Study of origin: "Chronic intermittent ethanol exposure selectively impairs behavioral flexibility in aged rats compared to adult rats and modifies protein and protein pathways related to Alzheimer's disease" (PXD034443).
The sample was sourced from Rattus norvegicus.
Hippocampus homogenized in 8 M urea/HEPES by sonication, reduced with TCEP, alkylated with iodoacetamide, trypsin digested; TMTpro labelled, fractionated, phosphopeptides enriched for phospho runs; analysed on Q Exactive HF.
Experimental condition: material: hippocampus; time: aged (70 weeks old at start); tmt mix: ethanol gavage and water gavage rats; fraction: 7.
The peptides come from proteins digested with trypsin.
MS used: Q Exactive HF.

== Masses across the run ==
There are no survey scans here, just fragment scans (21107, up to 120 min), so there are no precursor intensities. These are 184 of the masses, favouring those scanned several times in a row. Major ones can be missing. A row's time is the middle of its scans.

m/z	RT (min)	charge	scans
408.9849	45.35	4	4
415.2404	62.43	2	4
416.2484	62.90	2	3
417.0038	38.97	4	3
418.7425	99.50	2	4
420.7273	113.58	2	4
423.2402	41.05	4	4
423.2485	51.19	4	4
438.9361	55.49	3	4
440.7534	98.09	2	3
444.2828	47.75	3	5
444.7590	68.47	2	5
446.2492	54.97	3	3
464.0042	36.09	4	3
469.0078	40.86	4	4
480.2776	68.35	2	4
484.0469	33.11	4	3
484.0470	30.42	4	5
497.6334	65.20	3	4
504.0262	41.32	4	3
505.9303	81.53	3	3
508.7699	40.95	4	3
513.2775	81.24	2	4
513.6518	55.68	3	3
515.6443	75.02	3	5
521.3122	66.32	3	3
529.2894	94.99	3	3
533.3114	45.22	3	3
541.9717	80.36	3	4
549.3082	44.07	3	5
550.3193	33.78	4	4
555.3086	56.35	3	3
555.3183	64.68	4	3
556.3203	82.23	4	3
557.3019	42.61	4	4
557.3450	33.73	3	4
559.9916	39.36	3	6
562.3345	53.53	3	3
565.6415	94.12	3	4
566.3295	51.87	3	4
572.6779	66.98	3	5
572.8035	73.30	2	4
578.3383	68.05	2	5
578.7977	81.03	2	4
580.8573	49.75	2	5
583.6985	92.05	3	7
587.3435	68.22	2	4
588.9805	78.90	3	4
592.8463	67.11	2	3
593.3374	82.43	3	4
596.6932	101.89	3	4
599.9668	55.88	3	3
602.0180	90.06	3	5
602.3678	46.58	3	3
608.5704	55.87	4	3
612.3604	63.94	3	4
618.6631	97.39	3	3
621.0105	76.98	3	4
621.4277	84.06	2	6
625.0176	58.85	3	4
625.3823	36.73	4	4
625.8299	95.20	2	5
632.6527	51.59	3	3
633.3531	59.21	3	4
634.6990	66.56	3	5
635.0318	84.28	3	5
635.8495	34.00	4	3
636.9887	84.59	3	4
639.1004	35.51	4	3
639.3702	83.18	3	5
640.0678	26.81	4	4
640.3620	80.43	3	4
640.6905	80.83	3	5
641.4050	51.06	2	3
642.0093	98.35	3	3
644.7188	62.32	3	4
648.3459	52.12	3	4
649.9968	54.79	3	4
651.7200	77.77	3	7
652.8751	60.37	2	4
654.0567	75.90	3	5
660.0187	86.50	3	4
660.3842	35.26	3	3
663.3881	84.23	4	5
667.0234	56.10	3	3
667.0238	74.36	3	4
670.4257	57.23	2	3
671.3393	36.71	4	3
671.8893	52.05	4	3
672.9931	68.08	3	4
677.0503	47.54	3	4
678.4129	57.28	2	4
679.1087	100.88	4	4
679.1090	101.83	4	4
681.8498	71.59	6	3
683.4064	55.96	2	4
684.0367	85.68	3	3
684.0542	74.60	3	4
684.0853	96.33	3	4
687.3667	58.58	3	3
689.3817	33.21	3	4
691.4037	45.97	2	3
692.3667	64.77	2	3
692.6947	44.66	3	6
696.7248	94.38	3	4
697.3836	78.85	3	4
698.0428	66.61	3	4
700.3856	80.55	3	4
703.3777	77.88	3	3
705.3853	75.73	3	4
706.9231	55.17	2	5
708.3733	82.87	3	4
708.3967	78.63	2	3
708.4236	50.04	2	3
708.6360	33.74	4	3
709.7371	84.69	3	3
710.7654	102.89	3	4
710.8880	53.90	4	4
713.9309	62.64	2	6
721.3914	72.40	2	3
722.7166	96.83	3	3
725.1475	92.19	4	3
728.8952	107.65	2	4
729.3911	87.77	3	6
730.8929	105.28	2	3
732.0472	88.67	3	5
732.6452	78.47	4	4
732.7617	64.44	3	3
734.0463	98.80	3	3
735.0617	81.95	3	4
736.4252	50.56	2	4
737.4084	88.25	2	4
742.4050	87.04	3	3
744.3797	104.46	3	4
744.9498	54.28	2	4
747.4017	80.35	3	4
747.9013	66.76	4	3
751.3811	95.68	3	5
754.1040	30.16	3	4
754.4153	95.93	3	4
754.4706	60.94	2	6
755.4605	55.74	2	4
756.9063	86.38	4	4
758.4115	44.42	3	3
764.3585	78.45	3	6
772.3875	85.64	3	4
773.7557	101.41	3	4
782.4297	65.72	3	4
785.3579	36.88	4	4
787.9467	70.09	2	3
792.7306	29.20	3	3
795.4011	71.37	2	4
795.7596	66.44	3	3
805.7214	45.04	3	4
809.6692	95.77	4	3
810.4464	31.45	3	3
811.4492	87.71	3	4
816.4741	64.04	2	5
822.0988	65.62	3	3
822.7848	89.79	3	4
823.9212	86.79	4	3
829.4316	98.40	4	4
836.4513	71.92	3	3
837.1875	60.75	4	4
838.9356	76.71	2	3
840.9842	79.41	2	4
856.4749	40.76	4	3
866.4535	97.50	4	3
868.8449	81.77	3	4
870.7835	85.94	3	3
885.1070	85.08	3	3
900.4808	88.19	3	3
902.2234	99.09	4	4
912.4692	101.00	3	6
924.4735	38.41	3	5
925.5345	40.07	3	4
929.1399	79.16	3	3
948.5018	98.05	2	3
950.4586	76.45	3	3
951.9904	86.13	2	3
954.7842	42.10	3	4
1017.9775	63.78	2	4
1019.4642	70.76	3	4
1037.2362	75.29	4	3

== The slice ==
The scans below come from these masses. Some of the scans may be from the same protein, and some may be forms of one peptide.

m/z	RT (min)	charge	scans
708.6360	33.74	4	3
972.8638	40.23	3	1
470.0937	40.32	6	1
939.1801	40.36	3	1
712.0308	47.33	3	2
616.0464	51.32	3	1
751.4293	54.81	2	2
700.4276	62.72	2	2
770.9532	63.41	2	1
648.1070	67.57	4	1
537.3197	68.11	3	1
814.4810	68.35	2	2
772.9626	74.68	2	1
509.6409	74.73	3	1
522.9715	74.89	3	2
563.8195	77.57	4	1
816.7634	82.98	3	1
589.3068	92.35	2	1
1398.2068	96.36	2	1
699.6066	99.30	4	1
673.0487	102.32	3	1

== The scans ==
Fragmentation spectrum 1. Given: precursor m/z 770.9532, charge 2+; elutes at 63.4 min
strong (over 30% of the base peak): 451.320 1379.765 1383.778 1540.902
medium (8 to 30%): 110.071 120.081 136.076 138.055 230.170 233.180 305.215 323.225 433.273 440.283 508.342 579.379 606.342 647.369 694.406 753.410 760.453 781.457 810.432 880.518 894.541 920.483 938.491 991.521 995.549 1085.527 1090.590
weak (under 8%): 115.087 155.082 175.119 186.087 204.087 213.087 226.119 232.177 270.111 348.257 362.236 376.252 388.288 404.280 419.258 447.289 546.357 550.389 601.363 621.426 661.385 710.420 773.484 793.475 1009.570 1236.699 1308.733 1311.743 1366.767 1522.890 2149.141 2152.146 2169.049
Peak labels: intact tag 305.22, b1 362.24, b2 419.26, y1 451.32, y2 550.39, y3 621.43, b4 647.37, b5 760.45, y4 781.46, y5 894.54, b6 920.48, b7 991.52, y6 1009.57, b8 1090.59, precursor 1540.90
Peptide call: (+304.21)-GGLDIC(+57.02)AVK(+304.21)
Est. probability: 0.99
Also possible: none
Source protein: Synapsin-2 (Syn2, Q63537) (or a close relative)

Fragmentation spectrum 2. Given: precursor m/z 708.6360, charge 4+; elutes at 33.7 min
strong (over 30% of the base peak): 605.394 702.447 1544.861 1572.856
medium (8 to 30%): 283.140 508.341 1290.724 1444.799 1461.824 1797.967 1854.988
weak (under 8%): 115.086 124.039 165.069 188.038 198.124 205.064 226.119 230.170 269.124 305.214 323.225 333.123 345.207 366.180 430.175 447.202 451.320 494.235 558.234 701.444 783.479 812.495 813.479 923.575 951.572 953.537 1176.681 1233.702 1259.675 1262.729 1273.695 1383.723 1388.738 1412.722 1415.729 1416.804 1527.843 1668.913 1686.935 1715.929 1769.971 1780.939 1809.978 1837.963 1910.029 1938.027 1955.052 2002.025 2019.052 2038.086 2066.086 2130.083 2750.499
Peak labels: internal PQ-CO 198.12, internal GM(+15.99) 205.06, internal PQ 226.12, internal GGPG 269.12, internal PQG 283.14, intact tag 305.21, internal QGM(+15.99) 333.12, internal PQGM(+15.99) 430.18, y1 451.32, internal PQGGPG 494.24, y2 508.34, internal PQGM(+15.99)Q 558.23, y3 605.39, y4 702.45, b4 783.48, y5-NH3 813.48, a6 923.58, b6 951.57, b8 1176.68, b9 1233.70, y9 1259.68, a10 1262.73, b10-NH3 1273.70, b10 1290.72, a12 1416.80, b12 1444.80, a13 1544.86, b13 1572.86, a15 1769.97, b15-NH3 1780.94, b15 1797.97, b16-NH3 1837.96, b16 1854.99, b17-CH4SO 1938.03, b17 2002.03, b18-CH4SO 2066.09, b18 2130.08
Peptide call: (+304.21)-PPQRPAPQGGPGQPQGM(+15.99)QPPGK(+304.21)
Est. probability: 0.95
Also possible: none
Source protein: Synapsin-2 (Syn2, Q63537)

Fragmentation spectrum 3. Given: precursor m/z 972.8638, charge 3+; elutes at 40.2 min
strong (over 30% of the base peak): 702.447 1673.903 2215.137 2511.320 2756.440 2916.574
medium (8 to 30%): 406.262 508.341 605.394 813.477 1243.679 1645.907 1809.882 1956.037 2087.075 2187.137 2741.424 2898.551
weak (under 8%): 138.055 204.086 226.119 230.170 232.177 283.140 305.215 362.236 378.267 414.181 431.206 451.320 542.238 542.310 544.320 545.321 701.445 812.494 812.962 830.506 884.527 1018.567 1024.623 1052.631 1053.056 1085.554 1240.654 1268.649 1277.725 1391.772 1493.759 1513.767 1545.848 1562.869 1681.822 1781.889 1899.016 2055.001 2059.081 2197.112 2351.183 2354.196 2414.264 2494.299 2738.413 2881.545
Compared with scan 2, this peptide measures about 85.05 Da heavier. Shared peaks include scan 2's y1, y2, y3 and y4. Moved by the same mass: that scan's b17 to 2087.08 (b18 here), b18 to 2215.14 (b19 here).
Peak labels: internal PQ 226.12, internal PQG 283.14, intact tag 305.22, a1 378.27, b1 406.26, internal PQGM 414.18, y1 451.32, y2 508.34, internal PQGMQ 542.24, y3 605.39, y4 702.45, y5-NH3 813.48, y5 830.51, b5 884.53, y7 1018.57, y9 1243.68, b9 1277.73, b11 1391.77, b13 1545.85, a14 1645.91, b14 1673.90, b16 1899.02, b17 1956.04, a18 2059.08, b18 2087.08, a19 2187.14, b19-H2O 2197.11, b19 2215.14, y21 2414.26, y22-NH3 2494.30, y22 2511.32, precursor 2916.57
Peptide call: (+304.21)-TPPQRPAPQGGPGQPQGMQPPGK(+304.21)
Est. probability: 0.99
Also possible: none
Source protein: Synapsin-2 (Syn2, Q63537)

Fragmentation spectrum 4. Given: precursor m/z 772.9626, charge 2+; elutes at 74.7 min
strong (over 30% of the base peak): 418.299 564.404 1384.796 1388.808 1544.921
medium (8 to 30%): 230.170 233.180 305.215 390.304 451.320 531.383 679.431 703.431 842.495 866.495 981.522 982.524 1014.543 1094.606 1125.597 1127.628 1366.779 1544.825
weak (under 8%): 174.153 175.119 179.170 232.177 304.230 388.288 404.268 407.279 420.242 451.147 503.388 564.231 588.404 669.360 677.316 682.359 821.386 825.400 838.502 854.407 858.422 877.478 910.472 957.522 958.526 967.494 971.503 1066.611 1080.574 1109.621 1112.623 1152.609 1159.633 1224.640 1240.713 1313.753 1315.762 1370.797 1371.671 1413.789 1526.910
Peak labels: intact tag 305.22, a1 390.30, b1 418.30, internal GDYD 451.15, y1 451.32, a2 503.39, b2 531.38, y2 564.40, b3 588.40, y3 679.43, b4 703.43, a5 838.50, y4 842.50, b5 866.50, y5 957.52, y5 isotope 958.53, b6 981.52, b6 isotope 982.52, y6 1014.54, a7 1066.61, b7 1094.61, y7-H2O 1109.62, y7 1127.63, precursor 1544.92
Peptide call: (+304.21)-ILGDYDIK(+304.21)
Est. probability: 0.99
Also possible: none
Source protein: Synapsin-2 (Syn2, Q63537)

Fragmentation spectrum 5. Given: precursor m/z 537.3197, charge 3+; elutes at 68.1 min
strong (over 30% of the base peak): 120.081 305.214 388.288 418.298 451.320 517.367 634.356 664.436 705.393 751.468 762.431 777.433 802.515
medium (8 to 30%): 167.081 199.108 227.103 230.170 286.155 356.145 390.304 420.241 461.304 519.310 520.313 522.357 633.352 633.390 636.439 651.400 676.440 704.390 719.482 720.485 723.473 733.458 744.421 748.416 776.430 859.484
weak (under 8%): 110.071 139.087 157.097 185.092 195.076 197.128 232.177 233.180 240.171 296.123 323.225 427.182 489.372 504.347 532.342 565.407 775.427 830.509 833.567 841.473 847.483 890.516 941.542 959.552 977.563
Peak labels: immonium F 120.08, internal SP-CO 157.10, internal SP-H2O 167.08, internal SP 185.09, internal SPE(-18.01) 296.12, intact tag 305.21, a1 390.30, b1 418.30, y1 451.32, a2 489.37, y2-H2O 504.35, b2 517.37, y2 522.36, y3-H2O 633.39, a3 636.44, y3 651.40, b3 664.44, a4 723.47, b4-H2O 733.46, y4-H2O 744.42, b4 751.47, y4 762.43, b5-H2O 830.51, y5-H2O 841.47, y5 859.48, b6-H2O 941.54, b6 959.55
Peptide call: (+304.21)-IVFSPE(-18.01)EAK(+304.21)
Est. probability: 0.85
Also possible: none
Source protein: Succinate--CoA ligase [ADP-forming] subunit beta, mitochondrial (Sucla2, A0A8I6A1U8)

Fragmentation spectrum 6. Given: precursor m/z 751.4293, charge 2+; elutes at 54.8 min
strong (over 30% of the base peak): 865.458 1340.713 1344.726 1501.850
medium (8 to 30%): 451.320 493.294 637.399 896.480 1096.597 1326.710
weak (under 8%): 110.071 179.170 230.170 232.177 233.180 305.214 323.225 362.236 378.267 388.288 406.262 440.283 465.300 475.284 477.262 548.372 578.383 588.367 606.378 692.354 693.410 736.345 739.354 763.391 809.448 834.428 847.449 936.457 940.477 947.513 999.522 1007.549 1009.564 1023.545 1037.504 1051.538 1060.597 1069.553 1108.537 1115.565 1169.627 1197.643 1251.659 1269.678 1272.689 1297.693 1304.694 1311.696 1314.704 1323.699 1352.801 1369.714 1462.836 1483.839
Peak labels: intact tag 305.21, a1 378.27, b1 406.26, y1 451.32, a2 465.30, b2-H2O 475.28, b2 493.29, a3 578.38, b3-H2O 588.37, b3 606.38, y2 637.40, b4 693.41, y4 809.45, b6-H2O 847.45, b6 865.46, y5 896.48, y6 1009.56, a7 1023.55, b7 1051.54, y7 1096.60, precursor 1501.85
Peptide call: (+304.21)-TSISGN(+0.98)WK(+304.21)
Est. probability: 0.98
Also possible: none
Source protein: Synapsin-2 (Syn2, Q63537) (or a close relative)

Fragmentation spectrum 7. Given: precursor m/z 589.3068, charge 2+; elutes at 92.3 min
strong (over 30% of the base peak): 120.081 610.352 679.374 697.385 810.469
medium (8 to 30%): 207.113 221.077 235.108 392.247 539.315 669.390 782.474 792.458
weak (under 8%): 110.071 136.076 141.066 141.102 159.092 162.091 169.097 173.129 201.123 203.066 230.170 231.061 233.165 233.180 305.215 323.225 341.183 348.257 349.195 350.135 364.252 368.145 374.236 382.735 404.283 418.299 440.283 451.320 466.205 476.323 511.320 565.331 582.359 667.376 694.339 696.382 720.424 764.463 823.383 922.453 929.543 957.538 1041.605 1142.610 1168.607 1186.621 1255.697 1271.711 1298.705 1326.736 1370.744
Peak labels: immonium F 120.08, internal SL-CO 173.13, internal SL 201.12, y2-H2O 203.07, internal FS-CO 207.11, y2 221.08, internal FS 235.11, intact tag 305.22, y3-H2O 350.14, a1 364.25, y3 368.15, b1 392.25, a2 511.32, b2 539.32, a3 582.36, b3 610.35, a4 669.39, b4-H2O 679.37, b4 697.39, a5 782.47, b5-H2O 792.46, b5 810.47, a6 929.54, b6 957.54
Peptide call: (+304.21)-SFASLFSD
Est. probability: 0.99
Also possible: none
Source protein: Synapsin-2 (Syn2, Q63537) (or a close relative)

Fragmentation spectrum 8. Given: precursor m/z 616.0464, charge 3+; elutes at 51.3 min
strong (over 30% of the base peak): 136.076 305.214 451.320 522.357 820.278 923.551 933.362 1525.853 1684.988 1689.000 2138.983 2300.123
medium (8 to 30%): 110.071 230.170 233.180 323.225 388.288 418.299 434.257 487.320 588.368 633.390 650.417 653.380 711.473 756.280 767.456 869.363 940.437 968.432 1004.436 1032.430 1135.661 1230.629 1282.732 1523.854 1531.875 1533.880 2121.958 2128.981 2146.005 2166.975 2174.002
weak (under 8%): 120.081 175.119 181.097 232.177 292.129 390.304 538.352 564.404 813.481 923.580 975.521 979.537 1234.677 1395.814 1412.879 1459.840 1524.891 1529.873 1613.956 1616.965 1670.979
Peak labels: immonium F 120.08, intact tag 305.21, b1 434.26, y1 451.32, y2 564.40, y3 711.47, y5 923.55, b3 923.58, b5 1135.66, b6 1282.73, b7 1395.81, y7 1412.88
Peptide call: (+304.21)-EGK(+304.21)PDFIK(+304.21)
Est. probability: 0.99
Also possible: none
Source protein: HIRA interacting protein 3 (Hirip3, E9PSX7)

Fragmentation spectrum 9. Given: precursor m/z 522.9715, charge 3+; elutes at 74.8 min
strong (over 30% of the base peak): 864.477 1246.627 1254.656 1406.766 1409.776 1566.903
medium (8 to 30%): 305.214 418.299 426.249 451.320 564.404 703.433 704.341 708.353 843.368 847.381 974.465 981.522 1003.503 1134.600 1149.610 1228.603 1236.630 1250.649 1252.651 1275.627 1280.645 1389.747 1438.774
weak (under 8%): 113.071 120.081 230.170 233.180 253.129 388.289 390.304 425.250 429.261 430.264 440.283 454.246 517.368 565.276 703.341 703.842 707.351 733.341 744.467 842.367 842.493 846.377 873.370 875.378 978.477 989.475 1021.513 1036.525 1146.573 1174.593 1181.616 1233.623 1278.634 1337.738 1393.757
Peak labels: intact tag 305.21, a1 390.30, b1 418.30, y1 451.32, y2 564.40, b4 703.43, y4 864.48, b6 1003.50, y6 1036.53, y7 1149.61, precursor 1566.90
Peptide call: (+304.21)-ILGDYDIK(+304.21) and a sodium ion in place of a proton (+21.982 Da), position not fixed by the fragments
Est. probability: 0.40
Also possible: none
Source protein: Synapsin-2 (Syn2, Q63537), if the peptide is right

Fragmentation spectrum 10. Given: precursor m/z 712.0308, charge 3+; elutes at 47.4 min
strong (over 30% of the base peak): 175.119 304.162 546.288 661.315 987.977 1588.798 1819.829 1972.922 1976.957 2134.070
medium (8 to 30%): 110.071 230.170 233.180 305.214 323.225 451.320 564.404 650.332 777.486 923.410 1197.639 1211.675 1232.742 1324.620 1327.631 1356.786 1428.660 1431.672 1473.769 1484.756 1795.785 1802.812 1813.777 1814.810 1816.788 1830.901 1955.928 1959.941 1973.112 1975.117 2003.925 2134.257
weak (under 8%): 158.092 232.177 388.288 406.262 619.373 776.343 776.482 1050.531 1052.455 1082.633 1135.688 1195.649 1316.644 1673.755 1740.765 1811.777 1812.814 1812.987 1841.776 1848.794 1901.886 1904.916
Peak labels: y1-NH3 158.09, y1 175.12, y2 304.16, intact tag 305.21, b1 406.26, y4 546.29, b3 650.33, y5 661.32, y6 776.34, y7 923.41, y8 1052.46, b4 1082.63, b5 1211.68, b7 1473.77, y9 1484.76, b8 1588.80, precursor 2134.07
Peptide call: (+304.21)-TEDK(+304.21)EFDDLEER
Est. probability: 0.99
Also possible: none
Source protein: Rho guanine nucleotide exchange factor 37 (Arhgef37, A1IGU3)

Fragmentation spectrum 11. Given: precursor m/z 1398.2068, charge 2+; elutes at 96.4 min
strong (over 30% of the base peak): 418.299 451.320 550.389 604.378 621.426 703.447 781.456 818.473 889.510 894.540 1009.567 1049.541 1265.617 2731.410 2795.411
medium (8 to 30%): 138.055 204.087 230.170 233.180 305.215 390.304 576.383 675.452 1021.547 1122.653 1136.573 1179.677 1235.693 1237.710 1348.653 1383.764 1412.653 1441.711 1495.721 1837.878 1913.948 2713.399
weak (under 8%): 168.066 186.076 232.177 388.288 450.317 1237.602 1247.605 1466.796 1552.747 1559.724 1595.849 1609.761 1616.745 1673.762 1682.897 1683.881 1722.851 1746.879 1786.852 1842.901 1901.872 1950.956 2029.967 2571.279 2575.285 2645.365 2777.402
Against scan 1, this peptide measures about 1254.51 Da heavier. The peaks in common include that scan's y1, y2, y3, y4, y5 and y6. Moved by the same mass: scan 1's b1 to 1616.75 (b11 here), b2 to 1673.76 (b12 here), b4 to 1901.87 (b14 here).
Peak labels: intact tag 305.22, a1 390.30, b1 418.30, y1 451.32, y2 550.39, a2 576.38, b2 604.38, y3 621.43, a3 675.45, b3 703.45, y4 781.46, b4 818.47, b5 889.51, y5 894.54, y6 1009.57, a6 1021.55, b6 1049.54, y7 1122.65, b7 1136.57, y8 1179.68, b8-H2O 1247.61, b8 1265.62, b9-CH4SO 1348.65, y10 1383.76, b9 1412.65, y11-CH4SO 1466.80, b10-CH4SO 1495.72, b11-CH4SO 1552.75, b10 1559.72, y12-CH4SO 1595.85, b12-CH4SO 1609.76, b11 1616.75, b12 1673.76, b13-CH4SO 1722.85, y13 1746.88, b13 1786.85, b14-CH4SO 1837.88, y14-CH4SO 1842.90, b14 1901.87, y15-CH4SO 1913.95, b15-CH4SO 1950.96, precursor 2795.41
Peptide call: (+304.21)-LWVDAC(+57.02)SEM(+15.99)FGGLDIC(+57.02)AVK(+304.21)
Est. probability: 0.99
Also possible: none
Source protein: Synapsin-2 (Syn2, Q63537)

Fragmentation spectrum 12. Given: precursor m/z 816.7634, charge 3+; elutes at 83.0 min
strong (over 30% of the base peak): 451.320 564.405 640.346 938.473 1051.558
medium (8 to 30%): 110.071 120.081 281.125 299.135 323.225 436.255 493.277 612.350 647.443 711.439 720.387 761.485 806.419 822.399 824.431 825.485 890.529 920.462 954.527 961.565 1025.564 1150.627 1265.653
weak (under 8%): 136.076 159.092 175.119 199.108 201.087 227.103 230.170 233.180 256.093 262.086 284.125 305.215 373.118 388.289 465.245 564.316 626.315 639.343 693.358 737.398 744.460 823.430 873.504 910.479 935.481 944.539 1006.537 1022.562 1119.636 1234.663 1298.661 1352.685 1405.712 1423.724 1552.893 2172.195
Peak labels: immonium F 120.08, internal AE 201.09, internal NM(+15.99) 262.09, internal PSN-H2O 281.13, internal PSN 299.14, intact tag 305.22, b1 436.26, y1 451.32, b2 493.28, y2 564.41, a3 612.35, internal PSNIVD 626.32, b3 640.35, y3-CH4SO 647.44, y3 711.44, b4 737.40, y4-CH4SO 761.49, b5-H2O 806.42, b5 824.43, y4 825.49, y5-CH4SO 890.53, a6 910.48, b6-H2O 920.46, b6 938.47, y5 954.53, y6-CH4SO 961.57, y6 1025.56, b7 1051.56, y8-CH4SO 1119.64, b8 1150.63, y9-CH4SO 1234.66, b9 1265.65, y9 1298.66, b10 1352.69, b11-H2O 1405.71, b11 1423.72
Peptide call: (+304.21)-MGFPSNIVDSAAENM(+15.99)IK(+304.21)
Est. probability: 0.99
Also possible: none
Source protein: Succinate--CoA ligase [ADP-forming] subunit beta, mitochondrial (Sucla2, A0A8I6A1U8)

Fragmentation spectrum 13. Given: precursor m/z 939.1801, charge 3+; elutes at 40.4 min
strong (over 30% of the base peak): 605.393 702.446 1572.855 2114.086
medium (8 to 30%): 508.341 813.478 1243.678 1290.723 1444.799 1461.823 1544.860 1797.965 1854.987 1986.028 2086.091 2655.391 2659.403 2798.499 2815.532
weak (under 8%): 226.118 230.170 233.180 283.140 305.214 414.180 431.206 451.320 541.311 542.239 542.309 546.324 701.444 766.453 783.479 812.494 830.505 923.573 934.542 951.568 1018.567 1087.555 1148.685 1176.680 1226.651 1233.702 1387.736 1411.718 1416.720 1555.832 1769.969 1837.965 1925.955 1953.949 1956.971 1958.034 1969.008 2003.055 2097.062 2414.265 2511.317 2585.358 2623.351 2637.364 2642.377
Compared with scan 2, the neutral mass is about 16.00 Da lighter. Shared peaks include that scan's b12, b13, b15, b16, y1, y2, y3 and y4. Shifted by that mass: that scan's b17 to 1986.03, b18 to 2114.09, y9 to 1243.68.
Peak labels: internal PQ 226.12, internal PQG 283.14, intact tag 305.21, internal PQGM 414.18, y1 451.32, y2 508.34, internal PQGMQ 542.24, y3 605.39, y4 702.45, b4-NH3 766.45, b4 783.48, y5-NH3 813.48, y5 830.51, a6 923.57, b6-NH3 934.54, b6 951.57, y7 1018.57, a8 1148.69, b8 1176.68, y9-NH3 1226.65, b9 1233.70, y9 1243.68, b10 1290.72, b12 1444.80, a13 1544.86, b13-NH3 1555.83, b13 1572.86, a15 1769.97, b15 1797.97, b16-NH3 1837.97, b16 1854.99, a17 1958.03, b17-NH3 1969.01, b17 1986.03, a18 2086.09, b18-NH3 2097.06, b18 2114.09, y21 2414.27, precursor 2815.53
Peptide call: (+304.21)-PPQRPAPQGGPGQPQGMQPPGK(+304.21)
Est. probability: 0.99
Also possible: none
Source protein: Synapsin-2 (Syn2, Q63537)

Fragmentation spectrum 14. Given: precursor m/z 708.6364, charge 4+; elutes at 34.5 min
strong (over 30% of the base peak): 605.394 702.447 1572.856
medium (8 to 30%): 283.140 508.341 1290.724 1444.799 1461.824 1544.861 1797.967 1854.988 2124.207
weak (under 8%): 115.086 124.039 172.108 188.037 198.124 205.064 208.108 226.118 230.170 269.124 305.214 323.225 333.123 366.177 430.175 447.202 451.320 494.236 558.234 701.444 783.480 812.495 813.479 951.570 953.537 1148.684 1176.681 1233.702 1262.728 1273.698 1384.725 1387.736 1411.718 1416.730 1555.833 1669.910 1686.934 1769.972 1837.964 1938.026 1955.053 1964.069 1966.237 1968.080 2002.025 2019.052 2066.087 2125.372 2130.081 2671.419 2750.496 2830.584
Same precursor as scan 2. The peaks in common include that scan's b15, b16, b17, b18, y1, y2, y3 and y4.
Peak labels: internal PQ-CO 198.12, internal GM(+15.99) 205.06, internal PQ 226.12, internal GGPG 269.12, internal PQG 283.14, intact tag 305.21, internal QGM(+15.99) 333.12, internal PQGM(+15.99) 430.18, y1 451.32, internal PQGGPG 494.24, y2 508.34, internal PQGM(+15.99)Q 558.23, y3 605.39, y4 702.45, b4 783.48, y5-NH3 813.48, b6 951.57, a8 1148.68, b8 1176.68, b9 1233.70, a10 1262.73, b10-NH3 1273.70, b10 1290.72, y10 1387.74, b12 1444.80, a13 1544.86, b13-NH3 1555.83, b13 1572.86, b14 1669.91, a15 1769.97, b15 1797.97, b16-NH3 1837.96, b16 1854.99, b17-CH4SO 1938.03, b17 2002.03, b18-CH4SO 2066.09, b18 2130.08
Peptide call: (+304.21)-PPQRPAPQGGPGQPQGM(+15.99)QPPGK(+304.21)
Est. probability: 0.95
Also possible: none
Source protein: Synapsin-2 (Syn2, Q63537)

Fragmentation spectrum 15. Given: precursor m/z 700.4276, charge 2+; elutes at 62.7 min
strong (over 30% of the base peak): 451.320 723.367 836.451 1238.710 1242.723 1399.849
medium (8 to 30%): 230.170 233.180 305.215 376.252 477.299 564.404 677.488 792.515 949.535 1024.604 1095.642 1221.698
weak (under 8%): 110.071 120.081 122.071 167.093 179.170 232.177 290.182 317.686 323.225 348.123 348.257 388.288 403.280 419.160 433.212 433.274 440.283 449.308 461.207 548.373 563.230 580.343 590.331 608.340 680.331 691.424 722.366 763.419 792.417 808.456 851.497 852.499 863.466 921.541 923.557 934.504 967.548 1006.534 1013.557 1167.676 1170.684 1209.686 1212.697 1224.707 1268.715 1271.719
Peak labels: intact tag 305.22, internal TMD 348.12, a1 348.26, b1 376.25, a2 449.31, y1 451.32, internal TMDI 461.21, b2 477.30, y2 564.40, a3 580.34, b3-H2O 590.33, b3 608.34, y3 677.49, precursor-H2O^2+ 691.42, b4 723.37, y4 792.52, a5 808.46, b5 836.45, a6 921.54, y5 923.56, b6 949.54, y6 1024.60, precursor 1399.85
Peptide call: (+304.21)-ATMDIIK(+304.21)
Est. probability: 0.99
Also possible: none
Source protein: Succinate--CoA ligase [ADP-forming] subunit beta, mitochondrial (Sucla2, A0A8I6A1U8)

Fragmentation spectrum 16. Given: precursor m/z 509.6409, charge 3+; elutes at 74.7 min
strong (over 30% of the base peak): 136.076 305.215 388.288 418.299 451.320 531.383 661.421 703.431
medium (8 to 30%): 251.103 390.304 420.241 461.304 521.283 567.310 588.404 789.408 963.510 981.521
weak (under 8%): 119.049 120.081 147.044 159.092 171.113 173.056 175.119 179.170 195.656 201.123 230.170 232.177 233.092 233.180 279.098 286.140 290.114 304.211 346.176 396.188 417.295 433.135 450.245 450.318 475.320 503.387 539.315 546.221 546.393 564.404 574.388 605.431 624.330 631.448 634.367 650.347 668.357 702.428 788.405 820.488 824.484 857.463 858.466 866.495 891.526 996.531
Against scan 4, this peptide measures about 18.01 Da lighter. The peaks in common include scan 4's b1, b2, b3, b4, b5, y1 and y2. Shifted by that mass: scan 4's b6 to 963.51, y3 to 661.42, y4 to 824.48, y6 to 996.53.
Peak labels: immonium Y 136.08, internal LG 171.11, internal GD 173.06, internal DY-CO 251.10, internal DY 279.10, internal LGD 286.14, intact tag 305.22, a1 390.30, b1 418.30, internal GDYD(-18.01) 433.14, y1 451.32, a2 503.39, b2 531.38, y2-H2O 546.39, y2 564.40, b3 588.40, y3 661.42, b4 703.43, y4 824.48, b5 866.50, b6 963.51, y6 996.53
Peptide call: (+304.21)-ILGDYD(-18.01)IK(+304.21)
Est. probability: 0.90
Also possible: none
Source protein: Synapsin-2 (Syn2, Q63537)

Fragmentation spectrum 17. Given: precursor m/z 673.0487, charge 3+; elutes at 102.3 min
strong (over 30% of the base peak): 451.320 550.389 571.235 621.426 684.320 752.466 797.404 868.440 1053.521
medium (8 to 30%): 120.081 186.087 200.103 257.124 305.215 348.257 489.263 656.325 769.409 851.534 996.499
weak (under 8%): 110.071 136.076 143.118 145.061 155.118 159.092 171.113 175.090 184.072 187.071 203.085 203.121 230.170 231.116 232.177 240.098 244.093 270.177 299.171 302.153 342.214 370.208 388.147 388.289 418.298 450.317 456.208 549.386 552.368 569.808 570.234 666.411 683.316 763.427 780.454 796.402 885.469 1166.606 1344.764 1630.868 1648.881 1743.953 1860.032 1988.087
Peak labels: internal GI-CO 143.12, internal GI 171.11, internal MA-CO 175.09, internal QG 186.09, internal AQ 200.10, internal MA 203.09, internal VM-CO 203.12, internal VM 231.12, internal AQG 257.12, internal QGI 299.17, internal VMA 302.15, intact tag 305.22, internal IAQG 370.21, y1 451.32, b1 456.21, y2 550.39, b2 571.24, y3 621.43, a3 656.33, b3 684.32, y4 752.47, a4 769.41, b4 797.40, y5 851.53, b5 868.44, b6 996.50, b7 1053.52, b8 1166.61
Peptide call: (+304.21)-C(+47.98)DIIAQGIVMAVK(+304.21)
Est. probability: 0.90
Also possible: none
Source protein: Succinate--CoA ligase [ADP-forming] subunit beta, mitochondrial (Sucla2, A0A8I6A1U8)

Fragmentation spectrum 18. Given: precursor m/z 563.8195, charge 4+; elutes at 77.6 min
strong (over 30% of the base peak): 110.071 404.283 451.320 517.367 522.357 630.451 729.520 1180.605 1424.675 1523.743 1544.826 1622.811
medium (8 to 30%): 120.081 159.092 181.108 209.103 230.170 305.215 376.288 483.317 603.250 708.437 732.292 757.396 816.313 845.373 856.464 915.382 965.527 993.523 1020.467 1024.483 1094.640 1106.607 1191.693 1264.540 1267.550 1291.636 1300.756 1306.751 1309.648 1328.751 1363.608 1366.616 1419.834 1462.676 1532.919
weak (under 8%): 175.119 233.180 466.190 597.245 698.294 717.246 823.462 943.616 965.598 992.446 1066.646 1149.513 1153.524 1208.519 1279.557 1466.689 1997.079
Peak labels: -
Peptide call: unknown

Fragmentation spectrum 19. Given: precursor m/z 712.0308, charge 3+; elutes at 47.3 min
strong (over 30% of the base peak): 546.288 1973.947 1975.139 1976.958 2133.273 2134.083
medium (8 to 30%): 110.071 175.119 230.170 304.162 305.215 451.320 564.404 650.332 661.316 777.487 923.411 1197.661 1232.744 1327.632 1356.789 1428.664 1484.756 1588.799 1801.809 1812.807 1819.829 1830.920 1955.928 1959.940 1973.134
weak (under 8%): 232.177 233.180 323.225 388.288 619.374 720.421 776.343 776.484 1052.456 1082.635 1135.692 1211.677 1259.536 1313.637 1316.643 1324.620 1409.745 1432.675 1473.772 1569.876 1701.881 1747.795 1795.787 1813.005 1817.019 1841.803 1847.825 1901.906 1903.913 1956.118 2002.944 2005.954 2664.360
The same precursor as scan 10 and at about the same time. Shared peaks include that scan's y1, y2, y4, y5, y6, y7, y8 and y9.
Peak labels: y1 175.12, y2 304.16, intact tag 305.22, y4 546.29, b3 650.33, y5 661.32, y6 776.34, y7 923.41, y8 1052.46, b4 1082.64, b5 1211.68, b7 1473.77, y9 1484.76, b8 1588.80, b9 1701.88, b10 1830.92, precursor 2134.08
Peptide call: (+304.21)-TEDK(+304.21)EFDDLEER
Est. probability: 0.99
Also possible: none
Source protein: Rho guanine nucleotide exchange factor 37 (Arhgef37, A1IGU3)

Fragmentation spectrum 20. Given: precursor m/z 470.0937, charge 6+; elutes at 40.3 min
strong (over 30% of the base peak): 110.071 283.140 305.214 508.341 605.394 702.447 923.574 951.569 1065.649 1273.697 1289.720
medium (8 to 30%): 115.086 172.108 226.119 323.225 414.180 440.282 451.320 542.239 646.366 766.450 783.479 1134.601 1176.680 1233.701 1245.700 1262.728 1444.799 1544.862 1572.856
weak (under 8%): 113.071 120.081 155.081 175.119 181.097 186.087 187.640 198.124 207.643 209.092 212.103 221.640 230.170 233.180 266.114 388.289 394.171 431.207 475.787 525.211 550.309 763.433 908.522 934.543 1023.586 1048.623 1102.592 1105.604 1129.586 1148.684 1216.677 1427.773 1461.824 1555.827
Same neutral mass as scan 13, in a different charge state and at about the same time. Recurring here: scan 13's b8, b9, b12, b13, y1, y2, y3 and y4.
Peak labels: internal GP 155.08, internal QG 186.09, internal PQ-CO 198.12, internal GGP 212.10, internal PQ 226.12, internal PQG 283.14, intact tag 305.21, internal PQGM 414.18, y1 451.32, y2 508.34, internal PQGMQ 542.24, internal PQRPA 550.31, y3 605.39, y4 702.45, b4-NH3 766.45, b4 783.48, a6 923.57, b6-NH3 934.54, b6 951.57, b7 1048.62, a8 1148.68, b8 1176.68, b9-NH3 1216.68, b9 1233.70, b10-NH3 1273.70, b12-NH3 1427.77, b12 1444.80, a13 1544.86, b13-NH3 1555.83, b13 1572.86
Peptide call: (+304.21)-PPQRPAPQGGPGQPQGMQPPGK(+304.21)
Est. probability: 0.99
Also possible: none
Source protein: Synapsin-2 (Syn2, Q63537)

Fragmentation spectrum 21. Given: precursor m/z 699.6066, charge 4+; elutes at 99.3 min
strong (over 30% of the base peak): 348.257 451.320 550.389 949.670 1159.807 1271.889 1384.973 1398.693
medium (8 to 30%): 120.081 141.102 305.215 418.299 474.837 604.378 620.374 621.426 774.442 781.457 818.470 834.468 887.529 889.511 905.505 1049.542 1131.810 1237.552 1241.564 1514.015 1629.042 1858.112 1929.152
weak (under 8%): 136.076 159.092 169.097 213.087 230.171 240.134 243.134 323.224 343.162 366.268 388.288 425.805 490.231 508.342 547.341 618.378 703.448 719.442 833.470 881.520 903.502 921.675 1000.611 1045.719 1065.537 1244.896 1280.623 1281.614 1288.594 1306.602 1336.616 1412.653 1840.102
Peak labels: immonium F 120.08, immonium W 159.09, intact tag 305.22, internal GGLD 343.16, b1 418.30, y1 451.32, y2 550.39, b2 620.37, y3 621.43, b3 719.44, y4 781.46, b4 834.47, b5 905.51, b6 1065.54, b8 1281.61, b9 1412.65
Peptide call: (+304.21)-LW(+15.99)VDAC(+57.02)SEMFGGLDIC(+57.02)AVK(+304.21)
Est. probability: 0.45
Also possible: (+304.21)-LWVDSC(+57.02)SEMFGGLDIC(+57.02)AVK(+304.21) 0.30
The fragments do not clearly separate these candidates.
Source protein: Synapsin-2 (Syn2, Q63537), if the peptide is right

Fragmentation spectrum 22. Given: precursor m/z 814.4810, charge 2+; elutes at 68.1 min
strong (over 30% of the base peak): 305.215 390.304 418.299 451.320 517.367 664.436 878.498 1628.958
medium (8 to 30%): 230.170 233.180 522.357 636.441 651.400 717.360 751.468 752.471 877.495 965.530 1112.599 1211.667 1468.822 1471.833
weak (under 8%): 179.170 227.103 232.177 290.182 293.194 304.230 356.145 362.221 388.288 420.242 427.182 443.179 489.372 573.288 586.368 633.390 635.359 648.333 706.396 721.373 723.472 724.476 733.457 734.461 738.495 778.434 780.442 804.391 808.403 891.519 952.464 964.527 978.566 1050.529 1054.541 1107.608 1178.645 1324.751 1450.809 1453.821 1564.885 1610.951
Against scan 5, the neutral mass is about 18.01 Da heavier. Shared peaks include that scan's b1, b2, b3, b4, y1, y2 and y3. Shifted by that mass: that scan's y4 to 780.44, y5 to 877.50.
Peak labels: internal PE 227.10, intact tag 305.22, internal PEE 356.15, a1 390.30, b1 418.30, internal PEEA 427.18, internal SPEE 443.18, y1 451.32, a2 489.37, b2 517.37, y2 522.36, y3-H2O 633.39, a3 636.44, y3 651.40, b3 664.44, a4 723.47, b4-H2O 733.46, b4 751.47, y4 780.44, y5 877.50, y6 964.53
Peptide call: (+304.21)-IVFSPEEAK(+304.21)
Est. probability: 0.99
Also possible: none
Source protein: Succinate--CoA ligase [ADP-forming] subunit beta, mitochondrial (Sucla2, A0A8I6A1U8)

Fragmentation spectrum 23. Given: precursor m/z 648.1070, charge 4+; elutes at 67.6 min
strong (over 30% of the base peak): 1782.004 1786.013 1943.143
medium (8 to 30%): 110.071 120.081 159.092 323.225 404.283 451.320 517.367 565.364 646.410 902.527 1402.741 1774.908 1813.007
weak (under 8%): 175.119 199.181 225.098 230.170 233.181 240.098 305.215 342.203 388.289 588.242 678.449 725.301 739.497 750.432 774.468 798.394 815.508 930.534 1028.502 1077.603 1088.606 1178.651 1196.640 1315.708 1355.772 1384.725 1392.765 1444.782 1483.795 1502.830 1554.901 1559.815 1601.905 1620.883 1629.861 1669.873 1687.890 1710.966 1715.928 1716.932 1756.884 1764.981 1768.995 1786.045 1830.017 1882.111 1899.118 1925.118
Peak labels: immonium H 110.07, immonium F 120.08, immonium W 159.09, intact tag 305.22, b1 404.28, y1 451.32, b2 517.37, y2 565.36, b3 646.41, y3 678.45, b4 774.47, y4 815.51, b5 902.53, y5 930.53, y6 1077.60, b6 1088.61, y7 1178.65, y8 1315.71, y9-H2O 1384.73, y9 1402.74, y10-H2O 1483.80, y11-H2O 1669.87, y11 1687.89, b12 1774.91
Peptide call: (+304.21)-VLEQQWVSHTFDHINK(+304.21)
Est. probability: 0.99
Also possible: none
Source protein: E3 ubiquitin-protein ligase (Ubr3, D4A7F0)

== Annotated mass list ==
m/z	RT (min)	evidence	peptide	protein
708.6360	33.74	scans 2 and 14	(+304.21)-PPQRPAPQGGPGQPQGM(+15.99)QPPGK(+304.21)	Syn2
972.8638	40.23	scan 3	(+304.21)-TPPQRPAPQGGPGQPQGMQPPGK(+304.21)	Syn2
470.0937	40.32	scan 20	(+304.21)-PPQRPAPQGGPGQPQGMQPPGK(+304.21)	Syn2
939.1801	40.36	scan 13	(+304.21)-PPQRPAPQGGPGQPQGMQPPGK(+304.21)	Syn2
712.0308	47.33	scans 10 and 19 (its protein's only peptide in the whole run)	(+304.21)-TEDK(+304.21)EFDDLEER	Arhgef37 (rests on one peptide)
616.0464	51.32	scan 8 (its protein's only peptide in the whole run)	(+304.21)-EGK(+304.21)PDFIK(+304.21)	Hirip3 (rests on one peptide)
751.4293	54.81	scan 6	(+304.21)-TSISGN(+0.98)WK(+304.21)	Syn2 (or a close relative)
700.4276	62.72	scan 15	(+304.21)-ATMDIIK(+304.21)	Sucla2
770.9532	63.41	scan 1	(+304.21)-GGLDIC(+57.02)AVK(+304.21)	Syn2 (or a close relative)
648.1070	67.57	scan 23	(+304.21)-VLEQQWVSHTFDHINK(+304.21)	Ubr3
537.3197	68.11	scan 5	(+304.21)-IVFSPE(-18.01)EAK(+304.21)	Sucla2
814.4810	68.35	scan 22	(+304.21)-IVFSPEEAK(+304.21)	Sucla2
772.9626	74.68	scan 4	(+304.21)-ILGDYDIK(+304.21)	Syn2
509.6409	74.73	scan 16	(+304.21)-ILGDYD(-18.01)IK(+304.21)	Syn2
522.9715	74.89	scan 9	(+304.21)-ILGDYDIK(+304.21) and a sodium ion in place of a proton (+21.982 Da), position not fixed by the fragments (only a guess)	Syn2, if the peptide is right
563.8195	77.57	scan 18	no label	-
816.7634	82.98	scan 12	(+304.21)-MGFPSNIVDSAAENM(+15.99)IK(+304.21)	Sucla2
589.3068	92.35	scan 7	(+304.21)-SFASLFSD	Syn2 (or a close relative)
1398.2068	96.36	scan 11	(+304.21)-LWVDAC(+57.02)SEM(+15.99)FGGLDIC(+57.02)AVK(+304.21)	Syn2
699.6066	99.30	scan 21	(+304.21)-LW(+15.99)VDAC(+57.02)SEMFGGLDIC(+57.02)AVK(+304.21) (only a guess)	Syn2, if the peptide is right
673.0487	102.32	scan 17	(+304.21)-C(+47.98)DIIAQGIVMAVK(+304.21)	Sucla2

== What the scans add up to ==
- Scans 1, 2, 3, 4, 6, 7, 11, 13, 14, 16 and 20: 7 peptides of Synapsin-2 (Syn2, Q63537). These scans cover residues 136-143, 330-337, 356-374, 449-471 and 579-586 of its 586 residues. 3 of the peptides could also come from a close relative. Scans 9 and 21 may belong here too.
- Scans 5, 12, 15, 17 and 22: 4 peptides of Succinate--CoA ligase [ADP-forming] subunit beta, mitochondrial (Sucla2, A0A8I6A1U8). These scans cover residues 123-131, 228-244, 318-324 and 372-384 of its 451 residues.